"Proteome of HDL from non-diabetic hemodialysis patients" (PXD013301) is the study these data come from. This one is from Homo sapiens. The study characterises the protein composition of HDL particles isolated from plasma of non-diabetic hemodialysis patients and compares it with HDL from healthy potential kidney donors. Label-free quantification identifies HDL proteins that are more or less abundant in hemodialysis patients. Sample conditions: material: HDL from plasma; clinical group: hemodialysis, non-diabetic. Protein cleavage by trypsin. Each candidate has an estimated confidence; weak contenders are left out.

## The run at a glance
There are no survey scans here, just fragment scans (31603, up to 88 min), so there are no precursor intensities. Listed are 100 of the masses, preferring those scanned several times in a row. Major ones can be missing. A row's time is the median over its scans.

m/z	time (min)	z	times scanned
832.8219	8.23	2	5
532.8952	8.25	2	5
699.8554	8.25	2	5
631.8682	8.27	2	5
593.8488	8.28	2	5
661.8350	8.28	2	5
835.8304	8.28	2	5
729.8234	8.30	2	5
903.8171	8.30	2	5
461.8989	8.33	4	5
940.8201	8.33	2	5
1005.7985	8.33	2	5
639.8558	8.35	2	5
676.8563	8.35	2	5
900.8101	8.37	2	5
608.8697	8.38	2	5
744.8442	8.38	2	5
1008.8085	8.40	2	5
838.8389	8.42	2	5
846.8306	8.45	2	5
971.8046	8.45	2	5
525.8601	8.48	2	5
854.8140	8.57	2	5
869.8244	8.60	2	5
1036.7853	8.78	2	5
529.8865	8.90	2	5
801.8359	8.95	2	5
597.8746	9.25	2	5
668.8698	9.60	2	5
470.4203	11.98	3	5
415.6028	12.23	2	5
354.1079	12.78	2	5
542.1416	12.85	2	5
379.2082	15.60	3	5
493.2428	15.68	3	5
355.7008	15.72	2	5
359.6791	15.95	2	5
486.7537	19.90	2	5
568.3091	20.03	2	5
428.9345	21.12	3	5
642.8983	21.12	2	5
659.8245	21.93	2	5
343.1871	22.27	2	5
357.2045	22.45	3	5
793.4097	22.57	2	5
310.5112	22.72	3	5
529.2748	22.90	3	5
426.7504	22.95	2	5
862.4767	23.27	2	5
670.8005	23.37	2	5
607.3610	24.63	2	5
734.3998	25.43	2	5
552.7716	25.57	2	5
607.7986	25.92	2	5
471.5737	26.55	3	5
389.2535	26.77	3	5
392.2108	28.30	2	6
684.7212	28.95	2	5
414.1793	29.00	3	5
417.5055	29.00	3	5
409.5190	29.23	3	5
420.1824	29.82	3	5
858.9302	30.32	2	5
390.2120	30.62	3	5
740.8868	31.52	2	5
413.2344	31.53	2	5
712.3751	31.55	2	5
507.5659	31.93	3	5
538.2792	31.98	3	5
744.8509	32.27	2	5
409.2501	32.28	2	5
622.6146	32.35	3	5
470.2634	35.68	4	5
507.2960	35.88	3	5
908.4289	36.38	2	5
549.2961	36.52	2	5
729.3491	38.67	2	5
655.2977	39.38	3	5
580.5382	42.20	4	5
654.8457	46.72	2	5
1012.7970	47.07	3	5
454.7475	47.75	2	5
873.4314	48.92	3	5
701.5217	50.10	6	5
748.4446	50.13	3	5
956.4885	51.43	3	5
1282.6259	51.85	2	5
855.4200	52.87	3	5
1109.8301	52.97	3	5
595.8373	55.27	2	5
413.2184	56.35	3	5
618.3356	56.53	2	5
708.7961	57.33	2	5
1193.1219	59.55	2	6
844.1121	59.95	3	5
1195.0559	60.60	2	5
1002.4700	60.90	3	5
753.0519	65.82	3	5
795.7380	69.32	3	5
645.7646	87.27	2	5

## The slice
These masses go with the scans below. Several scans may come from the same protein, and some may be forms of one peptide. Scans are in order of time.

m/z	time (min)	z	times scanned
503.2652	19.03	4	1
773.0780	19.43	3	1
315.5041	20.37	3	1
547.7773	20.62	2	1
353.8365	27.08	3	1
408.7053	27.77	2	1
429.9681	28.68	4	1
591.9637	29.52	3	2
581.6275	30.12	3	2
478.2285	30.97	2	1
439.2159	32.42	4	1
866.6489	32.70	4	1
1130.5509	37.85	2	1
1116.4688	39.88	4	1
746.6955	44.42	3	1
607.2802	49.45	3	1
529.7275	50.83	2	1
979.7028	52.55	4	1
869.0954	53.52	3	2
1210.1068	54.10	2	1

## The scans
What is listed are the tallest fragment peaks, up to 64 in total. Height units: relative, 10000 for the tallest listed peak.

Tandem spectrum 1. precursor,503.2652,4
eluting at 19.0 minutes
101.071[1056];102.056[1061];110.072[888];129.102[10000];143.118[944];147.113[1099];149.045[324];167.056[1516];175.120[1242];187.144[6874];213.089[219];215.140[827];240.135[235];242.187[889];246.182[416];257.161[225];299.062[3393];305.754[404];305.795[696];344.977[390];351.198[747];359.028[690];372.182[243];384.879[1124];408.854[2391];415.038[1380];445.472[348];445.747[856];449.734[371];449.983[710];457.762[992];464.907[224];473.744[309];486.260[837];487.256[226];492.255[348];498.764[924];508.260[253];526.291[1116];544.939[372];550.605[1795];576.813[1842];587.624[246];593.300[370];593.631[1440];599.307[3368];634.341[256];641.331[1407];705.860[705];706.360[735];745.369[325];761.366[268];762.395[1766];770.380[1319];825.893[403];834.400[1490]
Peak identities: {"a2": 187.144, "y14³⁺": 599.307, "y9²⁺": 576.813, "y13²⁺": 834.400, "y10²⁺": 641.331, "y12²⁺": 770.380, "y1": 175.120, "y9³⁺": 384.879, "y8²⁺": 526.291, "E immonium": 102.056, "Q immonium": 101.071, "y7²⁺": 457.762, "prec-H2O⁴⁺": 498.764, "H immonium": 110.072, "b2": 215.140, "y8³⁺": 351.198, "y11²⁺ isotope": 706.360, "y14⁴⁺ isotope": 449.983, "y11²⁺": 705.860, "y13-NH3²⁺": 825.893, "y14⁴⁺": 449.734, "y12-H2O²⁺": 761.366, "y2-NH3": 257.161}
ID: TLKQEEETHIRNEQVR
Conf.: near certain, 99%
Protein: Platelet-activating factor acetylhydrolase (PLA2G7, Q13093)

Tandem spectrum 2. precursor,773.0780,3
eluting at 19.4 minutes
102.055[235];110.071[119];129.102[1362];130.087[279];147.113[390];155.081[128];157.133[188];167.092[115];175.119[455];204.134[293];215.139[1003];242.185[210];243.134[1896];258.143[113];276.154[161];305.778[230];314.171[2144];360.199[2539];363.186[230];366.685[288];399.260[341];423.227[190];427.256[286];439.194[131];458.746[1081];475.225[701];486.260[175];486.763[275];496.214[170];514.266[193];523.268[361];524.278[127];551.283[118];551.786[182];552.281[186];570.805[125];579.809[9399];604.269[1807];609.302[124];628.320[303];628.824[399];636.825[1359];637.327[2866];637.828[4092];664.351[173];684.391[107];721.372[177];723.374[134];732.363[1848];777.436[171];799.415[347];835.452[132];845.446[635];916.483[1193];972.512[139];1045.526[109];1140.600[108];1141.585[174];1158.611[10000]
Peak identities: -
ID: no peptide assigned

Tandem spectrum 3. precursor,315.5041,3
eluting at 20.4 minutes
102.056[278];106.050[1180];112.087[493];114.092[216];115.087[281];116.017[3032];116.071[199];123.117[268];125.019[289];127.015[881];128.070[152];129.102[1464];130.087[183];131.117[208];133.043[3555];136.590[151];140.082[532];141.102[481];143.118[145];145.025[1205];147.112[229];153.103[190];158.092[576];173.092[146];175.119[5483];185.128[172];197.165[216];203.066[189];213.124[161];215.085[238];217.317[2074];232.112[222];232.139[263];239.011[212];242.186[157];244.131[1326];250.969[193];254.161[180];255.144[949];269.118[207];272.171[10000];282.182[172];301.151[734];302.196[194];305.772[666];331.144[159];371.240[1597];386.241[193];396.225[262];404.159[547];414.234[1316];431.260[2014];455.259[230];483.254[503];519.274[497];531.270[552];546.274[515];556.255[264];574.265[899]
Peak identities: {"y2": 272.171, "y1": 175.119, "C(cam) immonium": 133.043, "y3": 371.240, "b2": 244.131, "b4": 414.234, "y2-NH3": 255.144, "b5": 574.265, "b3": 301.151, "y1-NH3": 158.092, "y4": 531.270, "a5": 546.274, "R-NH3 immonium": 112.087, "b5-H2O": 556.255, "b4-H2O": 396.225, "a4": 386.241, "y2-H2O": 254.161, "internal GLC[Carbamidomethyl]": 331.144, "y2²⁺": 136.590}
ID: KDGLC[Carbamidomethyl]VPR
Conf.: near certain, 99%
Protein: Apolipoprotein M (APOM, O95445)

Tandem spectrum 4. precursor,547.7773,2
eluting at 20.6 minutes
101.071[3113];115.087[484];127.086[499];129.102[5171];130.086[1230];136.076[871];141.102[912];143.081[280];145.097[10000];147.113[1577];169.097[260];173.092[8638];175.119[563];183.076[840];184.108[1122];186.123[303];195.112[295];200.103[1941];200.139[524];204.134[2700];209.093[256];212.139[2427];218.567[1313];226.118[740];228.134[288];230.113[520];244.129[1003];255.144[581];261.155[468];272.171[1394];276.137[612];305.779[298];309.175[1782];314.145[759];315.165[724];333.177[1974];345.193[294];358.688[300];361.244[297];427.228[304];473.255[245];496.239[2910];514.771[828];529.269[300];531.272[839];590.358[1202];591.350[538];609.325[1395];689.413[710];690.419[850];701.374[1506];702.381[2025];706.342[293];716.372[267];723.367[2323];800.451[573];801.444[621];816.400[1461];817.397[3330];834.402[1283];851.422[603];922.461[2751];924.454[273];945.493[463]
Peak identities: {"y1-H2O": 129.102, "y1": 147.113, "b8-H2O": 816.400, "b8": 834.402, "y1-NH3": 130.086, "b2": 244.129, "Y immonium": 136.076, "b2-H2O": 226.118, "y3-NH3": 315.165, "y8": 851.422, "y2": 261.155, "b5": 529.269}
ID: KDVDAAYANK
Conf.: toss-up, 60%
Protein: Keratin, type II cytoskeletal 71 (KRT71, Q3SY84) (or a close relative), a common contaminant, if the peptide is right

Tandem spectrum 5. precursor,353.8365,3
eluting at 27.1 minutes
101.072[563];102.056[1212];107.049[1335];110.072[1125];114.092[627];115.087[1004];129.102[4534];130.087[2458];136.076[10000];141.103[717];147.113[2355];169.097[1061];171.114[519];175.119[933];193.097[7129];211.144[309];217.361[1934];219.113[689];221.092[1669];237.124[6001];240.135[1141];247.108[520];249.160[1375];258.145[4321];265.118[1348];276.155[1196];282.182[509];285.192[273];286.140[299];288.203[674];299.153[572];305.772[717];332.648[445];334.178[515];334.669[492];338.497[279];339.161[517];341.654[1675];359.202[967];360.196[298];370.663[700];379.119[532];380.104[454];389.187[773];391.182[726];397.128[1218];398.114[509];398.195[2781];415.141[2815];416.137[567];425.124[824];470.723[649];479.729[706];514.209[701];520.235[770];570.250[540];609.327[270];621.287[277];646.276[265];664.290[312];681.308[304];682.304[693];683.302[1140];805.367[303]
Peak identities: {"Y immonium": 136.076, "a2": 237.124, "y1-H2O": 129.102, "y2-H2O": 258.145, "y3": 415.141, "y7²⁺": 398.195, "y1-NH3": 130.087, "y1": 147.113, "y6²⁺": 341.654, "b2": 265.118, "y3-H2O": 397.128, "E immonium": 102.056, "y2": 276.155, "internal PA": 169.097, "y7-H2O²⁺": 389.187, "internal PA-CO": 141.103, "y8²⁺": 479.729, "y4": 514.209, "y6": 682.304, "y8-H2O²⁺": 470.723, "b2-H2O": 247.108, "internal AV": 171.114, "y3-NH3": 398.114, "internal LPA": 282.182, "y6-H2O²⁺": 332.648, "y6-H2O": 664.290, "internal LP": 211.144, "b3-H2O": 360.196}
ID: TYLPAVDEK + an aluminium ion in place of three protons (+23.958 Da) (site open)
Conf.: very likely, 90%
Protein: Apolipoprotein C-II (APOC2, P02655)

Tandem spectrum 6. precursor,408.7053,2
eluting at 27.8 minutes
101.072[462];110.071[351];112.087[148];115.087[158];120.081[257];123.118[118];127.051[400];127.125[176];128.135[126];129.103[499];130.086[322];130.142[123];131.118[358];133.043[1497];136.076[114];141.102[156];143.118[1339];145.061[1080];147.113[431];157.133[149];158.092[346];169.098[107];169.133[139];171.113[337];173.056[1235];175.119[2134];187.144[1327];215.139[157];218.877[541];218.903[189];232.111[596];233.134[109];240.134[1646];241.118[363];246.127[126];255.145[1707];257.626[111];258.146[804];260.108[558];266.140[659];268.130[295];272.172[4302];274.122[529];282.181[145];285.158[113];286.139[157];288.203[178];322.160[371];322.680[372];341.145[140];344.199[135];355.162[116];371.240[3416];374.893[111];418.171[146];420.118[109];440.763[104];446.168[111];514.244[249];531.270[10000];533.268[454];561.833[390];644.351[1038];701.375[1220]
Relative to scan 3, this peptide measures about 128.09 Da lighter. The peaks in common include that scan's y1, y2, y3 and y4. Moved by the same mass: that scan's b3 to 173.056 (b2 here), b4 to 286.139 (b3 here), b5 to 446.168 (b4 here).
Peak identities: {"y4": 531.270, "y2": 272.172, "y3": 371.240, "y1": 175.119, "y2-NH3": 255.145, "C(cam) immonium": 133.043, "internal GL-CO": 143.118, "b2": 173.056, "y6": 701.375, "a2": 145.061, "y5": 644.351, "a3": 258.146, "y4²⁺": 266.140, "internal C[Carbamidomethyl]V-CO": 232.111, "internal C[Carbamidomethyl]V": 260.108, "internal LC[Carbamidomethyl]": 274.122, "y5²⁺": 322.680, "y1-NH3": 158.092, "internal GL": 171.113, "b3-H2O": 268.130, "y4-NH3": 514.244, "b3": 286.139, "R-NH3 immonium": 112.087, "internal LC[Carbamidomethyl]-CO": 246.127, "b4": 446.168, "y4-NH3²⁺": 257.626}
ID: DGLC[Carbamidomethyl]VPR
Conf.: near certain, 99%
Protein: Apolipoprotein M (APOM, O95445)

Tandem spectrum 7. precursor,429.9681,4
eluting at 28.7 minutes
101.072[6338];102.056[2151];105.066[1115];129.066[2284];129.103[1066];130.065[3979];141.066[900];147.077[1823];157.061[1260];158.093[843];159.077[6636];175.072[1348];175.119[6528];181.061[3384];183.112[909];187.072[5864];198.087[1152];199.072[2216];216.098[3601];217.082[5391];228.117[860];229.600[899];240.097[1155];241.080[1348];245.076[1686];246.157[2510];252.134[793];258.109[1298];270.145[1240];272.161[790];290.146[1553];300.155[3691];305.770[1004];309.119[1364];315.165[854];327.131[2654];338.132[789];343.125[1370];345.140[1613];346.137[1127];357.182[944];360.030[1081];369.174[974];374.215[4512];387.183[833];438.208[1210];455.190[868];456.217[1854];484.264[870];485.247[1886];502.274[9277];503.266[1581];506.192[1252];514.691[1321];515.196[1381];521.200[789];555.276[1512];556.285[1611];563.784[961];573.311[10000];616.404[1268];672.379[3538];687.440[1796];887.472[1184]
Peak identities: {"y5": 573.311, "y4": 502.274, "a2": 159.077, "y1": 175.119, "Q immonium": 101.072, "b2": 187.072, "internal ES": 217.082, "y3": 374.215, "b3": 300.155, "internal SQ": 216.098, "y6": 672.379, "internal QES-H2O": 327.131, "y2": 246.157, "internal ES-H2O": 199.072, "E immonium": 102.056, "y4-NH3": 485.247, "internal SS-CO": 147.077, "internal QES": 345.140, "y5-NH3": 556.285, "b6-H2O": 555.276, "internal SS": 175.072, "internal QE": 258.109, "internal SS-H2O": 157.061, "y8": 887.472, "internal QE-H2O": 240.097, "internal SQ-H2O": 198.087, "b4-H2O": 369.174, "y10-H2O²⁺": 563.784, "y4-H2O": 484.264, "internal SVQ": 315.165, "y1-NH3": 158.093, "a3": 272.161}
ID: DALSSVQESQVAQQAR
Conf.: near certain, 99%
Protein: Apolipoprotein C-III (APOC3, P02656)

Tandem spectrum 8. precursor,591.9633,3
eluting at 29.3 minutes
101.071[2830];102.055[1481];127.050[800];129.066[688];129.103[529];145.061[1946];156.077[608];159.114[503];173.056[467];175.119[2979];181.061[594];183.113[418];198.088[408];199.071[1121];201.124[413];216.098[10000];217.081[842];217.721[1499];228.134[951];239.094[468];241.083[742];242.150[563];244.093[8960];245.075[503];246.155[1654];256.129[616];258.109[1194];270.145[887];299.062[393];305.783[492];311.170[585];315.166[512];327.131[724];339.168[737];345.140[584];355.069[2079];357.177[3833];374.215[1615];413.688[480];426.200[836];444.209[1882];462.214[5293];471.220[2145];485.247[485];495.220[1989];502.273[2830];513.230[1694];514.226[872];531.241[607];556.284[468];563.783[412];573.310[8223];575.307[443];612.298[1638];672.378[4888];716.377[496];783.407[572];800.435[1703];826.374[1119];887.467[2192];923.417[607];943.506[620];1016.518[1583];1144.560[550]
Against scan 7, this peptide measures about 57.02 Da heavier. Recurring here: that scan's y1, y2, y3, y4, y5, y6 and y8. Shifted by that mass: that scan's b2 to 244.093, b3 to 357.177.
Peak identities: {"a2": 216.098, "b2": 244.093, "y5": 573.310, "y6": 672.378, "b3": 357.177, "y1": 175.119, "Q immonium": 101.071, "y4": 502.273, "y8": 887.467, "a1": 145.061, "b4": 444.209, "y7": 800.435, "b5-H2O": 513.230, "y2": 246.155, "b6-H2O": 612.298, "y3": 374.215, "y9": 1016.518, "E immonium": 102.055, "internal QE": 258.109, "internal ES-H2O": 199.071, "internal VQ": 228.134, "internal ES": 217.081, "b4-H2O": 426.200, "b3-H2O": 339.168, "internal QES-H2O": 327.131, "b5": 531.241, "internal QES": 345.140, "y7-NH3": 783.407, "y10": 1144.560, "internal SVQ": 315.166, "y4-NH3": 485.247, "y5-NH3": 556.284, "b1": 173.056, "internal LS-H2O": 183.113, "internal LS": 201.124, "y10-H2O²⁺": 563.783}
ID: [Carbamidomethyl]-DALSSVQESQVAQQAR
Conf.: very likely, 85%
Protein: Apolipoprotein C-III (APOC3, P02656)

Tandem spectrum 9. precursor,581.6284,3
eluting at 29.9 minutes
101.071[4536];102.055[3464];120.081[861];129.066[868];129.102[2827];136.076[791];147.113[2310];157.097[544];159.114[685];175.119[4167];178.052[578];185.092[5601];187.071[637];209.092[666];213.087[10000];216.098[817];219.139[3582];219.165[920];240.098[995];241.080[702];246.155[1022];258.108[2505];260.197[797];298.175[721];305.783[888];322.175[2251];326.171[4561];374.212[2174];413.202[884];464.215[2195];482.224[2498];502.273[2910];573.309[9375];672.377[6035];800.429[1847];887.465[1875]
Compared with scan 7, this peptide measures about 26.02 Da heavier. The peaks in common include that scan's y1, y2, y3, y4, y5, y6 and y8. Shifted by that mass: that scan's b2 to 213.087, b3 to 326.171.
Peak identities: {"b2": 213.087, "y5": 573.309, "y6": 672.377, "a2": 185.092, "b3": 326.171, "Q immonium": 101.071, "y1": 175.119, "E immonium": 102.055, "y4": 502.273, "internal QE": 258.108, "b5-H2O": 482.224, "y3": 374.212, "y8": 887.465, "y7": 800.429, "y2": 246.155, "internal QE-H2O": 240.098, "b4": 413.202, "internal SQ": 216.098, "a3": 298.175}
ID: [Delta:H(2)C(2)]-DALSSVQESQVAQQAR
Conf.: very likely, 90%
Protein: Apolipoprotein C-III (APOC3, P02656)

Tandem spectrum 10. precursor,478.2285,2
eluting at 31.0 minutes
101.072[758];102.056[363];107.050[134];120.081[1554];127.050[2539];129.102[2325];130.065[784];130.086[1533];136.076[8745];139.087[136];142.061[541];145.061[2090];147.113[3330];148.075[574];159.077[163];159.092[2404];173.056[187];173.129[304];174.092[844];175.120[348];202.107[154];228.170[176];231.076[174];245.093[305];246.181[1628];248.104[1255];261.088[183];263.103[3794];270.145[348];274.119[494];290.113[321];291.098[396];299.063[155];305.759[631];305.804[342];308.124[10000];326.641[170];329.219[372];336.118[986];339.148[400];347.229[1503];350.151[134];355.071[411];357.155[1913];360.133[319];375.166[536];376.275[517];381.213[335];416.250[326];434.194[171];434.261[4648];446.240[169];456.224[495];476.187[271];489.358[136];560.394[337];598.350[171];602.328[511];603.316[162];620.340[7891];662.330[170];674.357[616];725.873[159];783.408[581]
Peak identities: {"a2": 308.124, "Y immonium": 136.076, "y5": 620.340, "y4": 434.261, "y1": 147.113, "W immonium": 159.092, "y1-H2O": 129.102, "a1": 145.061, "internal WST-H2O": 357.155, "y2": 246.181, "y1-NH3": 130.086, "y3": 347.229, "b2": 336.118, "y6": 783.408, "internal WST": 375.166, "y5-H2O": 602.328, "internal WS": 274.119, "y3-H2O": 329.219, "y4-H2O": 416.250, "b1": 173.056, "y2-H2O": 228.170, "y5-NH3": 603.316, "internal YW": 350.151}
ID: [Carbamidomethyl]-DYWSTVK
Conf.: likely, 80%
Other candidates: D[Carbamidomethyl]YWSTVK (long shot, 10%)
Protein: Apolipoprotein C-III (APOC3, P02656)

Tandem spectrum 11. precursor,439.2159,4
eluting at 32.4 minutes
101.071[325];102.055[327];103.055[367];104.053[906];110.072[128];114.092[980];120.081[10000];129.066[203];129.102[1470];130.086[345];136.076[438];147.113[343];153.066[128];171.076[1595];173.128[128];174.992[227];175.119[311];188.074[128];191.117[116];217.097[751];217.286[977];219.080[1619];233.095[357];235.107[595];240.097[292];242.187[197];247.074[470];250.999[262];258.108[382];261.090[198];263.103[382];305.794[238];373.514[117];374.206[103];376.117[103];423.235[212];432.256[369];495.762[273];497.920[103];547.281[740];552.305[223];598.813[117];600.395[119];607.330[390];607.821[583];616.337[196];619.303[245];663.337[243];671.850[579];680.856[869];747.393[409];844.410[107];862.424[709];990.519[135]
Peak identities: {"F immonium": 120.081, "internal DM-CO": 219.080, "y1-H2O": 129.102, "M immonium": 104.053, "y11²⁺": 680.856, "y4": 547.281, "y7": 862.424, "a2": 235.107, "y10-NH3²⁺": 607.821, "y11-H2O²⁺": 671.850, "internal DM": 247.074, "y6": 747.393, "y10-H2O²⁺": 607.330, "internal EQ": 258.108, "b2": 263.103, "y3": 432.256, "internal ME-CO": 233.095, "y1-NH3": 130.086, "y1": 147.113, "E immonium": 102.055, "Q immonium": 101.071, "internal EQ-H2O": 240.097, "y8²⁺": 495.762, "y9²⁺": 552.305, "internal ME": 261.090, "internal LK": 242.187, "y10²⁺": 616.337, "y8": 990.519, "y7-H2O": 844.410, "internal DME": 376.117, "y6²⁺": 374.206, "y12³⁺": 497.920}
ID: FDMEQLKDSIDREK
Conf.: near certain, 99%
Protein: Platelet-activating factor acetylhydrolase (PLA2G7, Q13093)

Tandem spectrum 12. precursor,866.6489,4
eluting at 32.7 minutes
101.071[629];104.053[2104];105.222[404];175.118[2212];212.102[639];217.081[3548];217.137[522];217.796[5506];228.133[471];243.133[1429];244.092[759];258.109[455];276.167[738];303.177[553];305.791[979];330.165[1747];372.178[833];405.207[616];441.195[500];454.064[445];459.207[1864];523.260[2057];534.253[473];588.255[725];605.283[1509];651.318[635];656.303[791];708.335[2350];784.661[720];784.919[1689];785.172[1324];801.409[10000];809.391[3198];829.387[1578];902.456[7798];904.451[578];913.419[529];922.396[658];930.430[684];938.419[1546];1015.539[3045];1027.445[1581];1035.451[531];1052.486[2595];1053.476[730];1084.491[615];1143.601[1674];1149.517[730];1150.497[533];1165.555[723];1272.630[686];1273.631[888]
Peak identities: {"y7": 809.391, "y9": 1052.486, "y6": 708.335, "y1": 175.118, "M immonium": 104.053, "y4": 523.260, "b19²⁺": 1027.445, "y8": 938.419, "b6": 656.303, "b21²⁺": 1149.517, "y10": 1165.555, "internal PGG": 212.102, "y5": 651.318, "Q immonium": 101.071, "y2": 303.177, "y9-NH3": 1035.451, "b8-H2O": 913.419, "internal GGI": 228.133}
ID: TEGRPDM[Oxidation]KTELFSSSC[Carbamidomethyl]PGGIMLNETGQGYQR isolated at M+1
Conf.: likely, 65%
Other candidates: TEGRPDMKTELFSSSC[Carbamidomethyl]P[Oxidation]GGIMLNETGQGYQR isolated at M+1 (long shot, 20%)
Protein: Apolipoprotein M (APOM, O95445)

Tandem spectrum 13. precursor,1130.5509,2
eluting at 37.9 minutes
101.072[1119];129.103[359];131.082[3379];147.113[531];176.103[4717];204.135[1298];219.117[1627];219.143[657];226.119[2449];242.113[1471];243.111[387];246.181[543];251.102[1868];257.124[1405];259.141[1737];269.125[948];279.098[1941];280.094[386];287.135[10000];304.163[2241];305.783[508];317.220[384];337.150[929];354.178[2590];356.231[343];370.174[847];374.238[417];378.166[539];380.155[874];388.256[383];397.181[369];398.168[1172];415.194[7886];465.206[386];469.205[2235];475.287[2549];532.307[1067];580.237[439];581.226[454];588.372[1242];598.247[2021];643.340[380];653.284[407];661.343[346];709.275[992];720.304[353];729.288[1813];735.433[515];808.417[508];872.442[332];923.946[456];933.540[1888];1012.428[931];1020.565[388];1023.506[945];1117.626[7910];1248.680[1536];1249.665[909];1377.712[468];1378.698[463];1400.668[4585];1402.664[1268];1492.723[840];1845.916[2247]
Peak identities: {"b3": 287.135, "y10": 1117.626, "b4": 415.194, "a2": 131.082, "internal QQP": 354.178, "y4": 475.287, "internal QP": 226.119, "y16": 1845.916, "internal PQQD": 469.205, "internal PQQDE": 598.247, "y8": 933.540, "internal PQQDEM": 729.288, "a3": 259.141, "internal QQ": 257.124, "y5": 588.372, "b4-NH3": 398.168, "Q immonium": 101.072, "b3-H2O": 269.125, "b9": 1012.428, "y13": 1492.723, "y2": 246.181, "y1": 147.113, "y6": 735.433, "y12": 1377.712, "y3": 374.238, "y9": 1020.565, "b4-H2O": 397.181, "y1-H2O": 129.103, "y3-H2O": 356.231}
ID: GTQQPQQDEMPSPTFLTQVK
Conf.: near certain, 99%
Protein: Apolipoprotein C-II (APOC2, P02655)

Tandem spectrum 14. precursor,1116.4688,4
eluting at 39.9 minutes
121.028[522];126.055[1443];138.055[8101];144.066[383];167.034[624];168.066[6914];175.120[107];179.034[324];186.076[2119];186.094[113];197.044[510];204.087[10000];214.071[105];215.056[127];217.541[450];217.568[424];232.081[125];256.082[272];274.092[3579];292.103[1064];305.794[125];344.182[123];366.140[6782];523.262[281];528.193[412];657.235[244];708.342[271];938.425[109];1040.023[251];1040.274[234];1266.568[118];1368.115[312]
Peak identities: {"ox HexNAc": 204.087, "ox HexNAc fragment": 138.055, "ox HexNAc-2H2O": 168.066, "ox HexHexNAc": 366.140, "ox HexNAc-H2O": 186.076, "ox Hex2HexNAc": 528.193, "ox HexNAc fragment": 144.066, "Y1²⁺": 1368.115, "y4": 523.262, "y6": 708.342, "b3": 344.182, "Y0²⁺": 1266.568, "y8": 938.425, "y1": 175.120}
ID: TELFSSSC[Carbamidomethyl]PGGIMLNETGQGYQR plus an N-glycan near 1931 Da; its composition is open
Conf.: very likely, 90%
Protein: Apolipoprotein M (APOM, O95445)

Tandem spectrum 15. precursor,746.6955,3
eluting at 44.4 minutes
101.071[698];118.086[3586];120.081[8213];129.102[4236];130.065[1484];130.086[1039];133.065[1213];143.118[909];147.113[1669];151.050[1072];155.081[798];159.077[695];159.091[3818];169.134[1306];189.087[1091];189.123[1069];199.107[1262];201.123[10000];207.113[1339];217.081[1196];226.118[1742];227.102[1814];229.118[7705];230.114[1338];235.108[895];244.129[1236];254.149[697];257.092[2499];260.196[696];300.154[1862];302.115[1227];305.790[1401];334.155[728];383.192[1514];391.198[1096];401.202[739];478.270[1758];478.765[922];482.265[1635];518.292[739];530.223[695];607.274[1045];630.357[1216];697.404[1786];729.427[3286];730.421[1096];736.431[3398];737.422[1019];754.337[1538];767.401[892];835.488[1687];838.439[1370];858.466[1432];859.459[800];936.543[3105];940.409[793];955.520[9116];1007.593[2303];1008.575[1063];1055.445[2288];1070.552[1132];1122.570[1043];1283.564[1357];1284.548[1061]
Peak identities: {"y9": 955.520, "F immonium": 120.081, "W immonium": 159.091, "y1": 118.086, "y7": 729.427, "b8": 1055.445, "b2-NH3": 227.102, "y9²⁺": 478.270, "b2-H2O": 226.118, "b6": 754.337, "y8": 858.466, "b10": 1283.564, "b2": 244.129, "y6": 630.357, "y10": 1070.552, "b3": 391.198, "y2": 189.123, "b5": 607.274, "b7": 940.409, "internal WDLD": 530.223}
ID: DKFSEFWDLDPEVRPTSAV
Conf.: near certain, 99%
Protein: Apolipoprotein C-III (APOC3, P02656)

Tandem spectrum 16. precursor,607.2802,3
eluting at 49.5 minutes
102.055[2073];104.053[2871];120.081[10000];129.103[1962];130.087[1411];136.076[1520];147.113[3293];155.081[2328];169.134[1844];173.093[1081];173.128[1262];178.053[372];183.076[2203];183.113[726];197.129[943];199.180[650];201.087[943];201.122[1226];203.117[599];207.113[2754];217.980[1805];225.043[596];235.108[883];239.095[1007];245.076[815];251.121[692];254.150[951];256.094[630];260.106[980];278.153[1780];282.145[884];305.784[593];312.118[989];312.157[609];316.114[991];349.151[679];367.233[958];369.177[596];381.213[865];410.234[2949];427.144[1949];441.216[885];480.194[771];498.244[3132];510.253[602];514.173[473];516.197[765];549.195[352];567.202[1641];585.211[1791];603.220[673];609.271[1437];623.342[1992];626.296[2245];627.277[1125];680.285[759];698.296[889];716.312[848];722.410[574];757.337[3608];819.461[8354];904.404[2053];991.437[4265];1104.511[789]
Peak identities: {"F immonium": 120.081, "y8": 991.437, "y6": 757.337, "y1": 147.113, "M immonium": 104.053, "internal SF-CO": 207.113, "y5": 626.296, "b2-H2O": 183.076, "a1": 102.055, "y7": 904.404, "y1-H2O": 129.103, "b4-H2O": 427.144, "b6-H2O": 585.211, "y2": 278.153, "Y immonium": 136.076, "y5-NH3": 609.271, "y1-NH3": 130.087, "internal SL-CO": 173.128, "internal SL": 201.122, "a2": 173.093, "internal AED": 316.114, "b3-H2O": 312.118, "internal MQ": 260.106, "b2": 201.087, "b7-H2O": 698.296, "y3": 441.216, "internal SF": 235.108, "b7": 716.312, "internal ED": 245.076, "y9": 1104.511, "internal MQGY": 480.194, "b5": 516.197, "internal SL-H2O": 183.113, "internal QGY": 349.151, "b6": 603.220}
ID: EAEDASLLSFMQGYMK
Conf.: near certain, 99%
Protein: Apolipoprotein C-III (APOC3, P02656)

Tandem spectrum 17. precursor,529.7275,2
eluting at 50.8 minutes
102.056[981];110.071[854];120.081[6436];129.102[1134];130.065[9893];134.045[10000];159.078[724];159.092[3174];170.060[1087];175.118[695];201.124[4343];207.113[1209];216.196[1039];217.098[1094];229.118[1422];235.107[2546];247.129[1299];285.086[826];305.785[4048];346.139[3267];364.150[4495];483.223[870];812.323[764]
Peak identities: {"y1": 134.045, "F immonium": 120.081, "b3": 364.150, "b3-H2O": 346.139, "W immonium": 159.092, "b2": 235.107, "y2-H2O": 229.118, "y2": 247.129, "a2": 207.113, "b2-H2O": 217.098, "E immonium": 102.056, "b6": 812.323}
ID: FSEFWDLD
Conf.: near certain, 98%
Protein: Apolipoprotein C-III (APOC3, P02656)

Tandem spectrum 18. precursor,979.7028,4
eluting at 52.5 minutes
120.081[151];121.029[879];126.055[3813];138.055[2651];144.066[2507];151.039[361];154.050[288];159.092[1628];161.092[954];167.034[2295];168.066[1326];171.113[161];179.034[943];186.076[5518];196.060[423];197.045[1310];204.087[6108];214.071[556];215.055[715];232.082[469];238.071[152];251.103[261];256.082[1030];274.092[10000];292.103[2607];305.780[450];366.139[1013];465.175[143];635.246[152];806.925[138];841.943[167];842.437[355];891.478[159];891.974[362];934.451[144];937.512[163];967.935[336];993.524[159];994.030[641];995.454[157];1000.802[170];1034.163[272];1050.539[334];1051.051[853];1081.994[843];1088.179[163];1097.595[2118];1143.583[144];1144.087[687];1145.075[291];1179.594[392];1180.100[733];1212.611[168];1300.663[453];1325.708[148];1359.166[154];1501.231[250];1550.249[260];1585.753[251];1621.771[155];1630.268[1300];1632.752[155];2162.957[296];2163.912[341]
Peak identities: -
ID: unidentified

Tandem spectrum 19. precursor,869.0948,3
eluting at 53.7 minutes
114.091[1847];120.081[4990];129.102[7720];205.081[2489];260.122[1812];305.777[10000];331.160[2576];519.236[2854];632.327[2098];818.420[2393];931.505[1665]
Peak identities: {"F immonium": 120.081, "y4": 519.236, "b4": 331.160, "y1": 205.081, "y7": 818.420, "y5": 632.327, "b3": 260.122, "y8": 931.505}
ID: STAAMSTYTGIFTDQVLSVLKGEE[Carbamidomethyl]
Conf.: long shot, 25%
Other candidates: STAAMSTYTGIFTDQVLSVLK[Carbamidomethyl]GEE (long shot, 5%); STAAMSTYTGIFTDQVLSVLKGE[Carbamidomethyl]E (long shot, 5%)
Protein: Apolipoprotein C-II (APOC2, P02655), if the peptide is right

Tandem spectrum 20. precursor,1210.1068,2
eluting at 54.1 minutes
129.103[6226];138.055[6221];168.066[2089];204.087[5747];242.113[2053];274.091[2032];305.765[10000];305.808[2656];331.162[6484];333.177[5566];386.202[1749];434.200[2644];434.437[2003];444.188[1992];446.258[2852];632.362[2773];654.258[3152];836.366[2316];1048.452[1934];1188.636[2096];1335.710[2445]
Peak identities: {"b4": 331.162, "y3": 333.177, "y4": 446.258, "y6": 632.362, "y12": 1335.710, "y11": 1188.636, "b3-H2O": 242.113, "b5-H2O": 444.188}
ID: STAAMSTYTGIFTDQVLSVLKGE
Conf.: very likely, 90%
Protein: Apolipoprotein C-II (APOC2, P02655)

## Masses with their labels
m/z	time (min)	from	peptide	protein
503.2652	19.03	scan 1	TLKQEEETHIRNEQVR	PLA2G7
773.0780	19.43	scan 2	unknown	-
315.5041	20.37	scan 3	KDGLC[Carbamidomethyl]VPR	APOM
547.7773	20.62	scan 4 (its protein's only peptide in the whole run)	KDVDAAYANK (uncertain)	KRT71 (or a close relative), a contaminant, if the peptide is right (rests on one peptide)
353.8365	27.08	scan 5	TYLPAVDEK + an aluminium ion in place of three protons (+23.958 Da) (site open)	APOC2
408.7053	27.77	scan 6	DGLC[Carbamidomethyl]VPR	APOM
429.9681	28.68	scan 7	DALSSVQESQVAQQAR	APOC3
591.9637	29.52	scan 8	[Carbamidomethyl]-DALSSVQESQVAQQAR	APOC3
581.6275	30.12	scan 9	[Delta:H(2)C(2)]-DALSSVQESQVAQQAR	APOC3
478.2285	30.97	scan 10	[Carbamidomethyl]-DYWSTVK (site uncertain)	APOC3
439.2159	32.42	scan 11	FDMEQLKDSIDREK	PLA2G7
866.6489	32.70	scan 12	TEGRPDM[Oxidation]KTELFSSSC[Carbamidomethyl]PGGIMLNETGQGYQR isolated at M+1 (site uncertain)	APOM
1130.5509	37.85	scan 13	GTQQPQQDEMPSPTFLTQVK	APOC2
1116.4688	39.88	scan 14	TELFSSSC[Carbamidomethyl]PGGIMLNETGQGYQR carrying about 1931 Da of N-glycan of unsettled composition	APOM
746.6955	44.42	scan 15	DKFSEFWDLDPEVRPTSAV	APOC3
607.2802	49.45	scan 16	EAEDASLLSFMQGYMK	APOC3
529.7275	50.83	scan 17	FSEFWDLD	APOC3
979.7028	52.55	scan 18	unknown	-
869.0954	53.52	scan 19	STAAMSTYTGIFTDQVLSVLKGEE[Carbamidomethyl] (only a guess)	APOC2, if the peptide is right
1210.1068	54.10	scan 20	STAAMSTYTGIFTDQVLSVLKGE	APOC2

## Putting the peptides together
- Scans 1 and 11: 2 peptides of Platelet-activating factor acetylhydrolase (PLA2G7, Q13093). These scans cover residues 208-223 and 253-266 of its 441 residues.
- Scans 3, 6, 12 and 14: 4 peptides of Apolipoprotein M (APOM, O95445). These scans cover residues 91-98 and 113-143 of its 188 residues.
- Scans 5, 13 and 20: 3 peptides of Apolipoprotein C-II (APOC2, P02655). These scans cover residues 22-41, 62-70 and 78-100 of its 101 residues. Scan 19 may belong here too.
- Scans 7, 8, 9, 10, 15, 16 and 17: 5 peptides of Apolipoprotein C-III (APOC3, P02656). These scans cover residues 22-37, 45-60 and 72-97 of its 99 residues.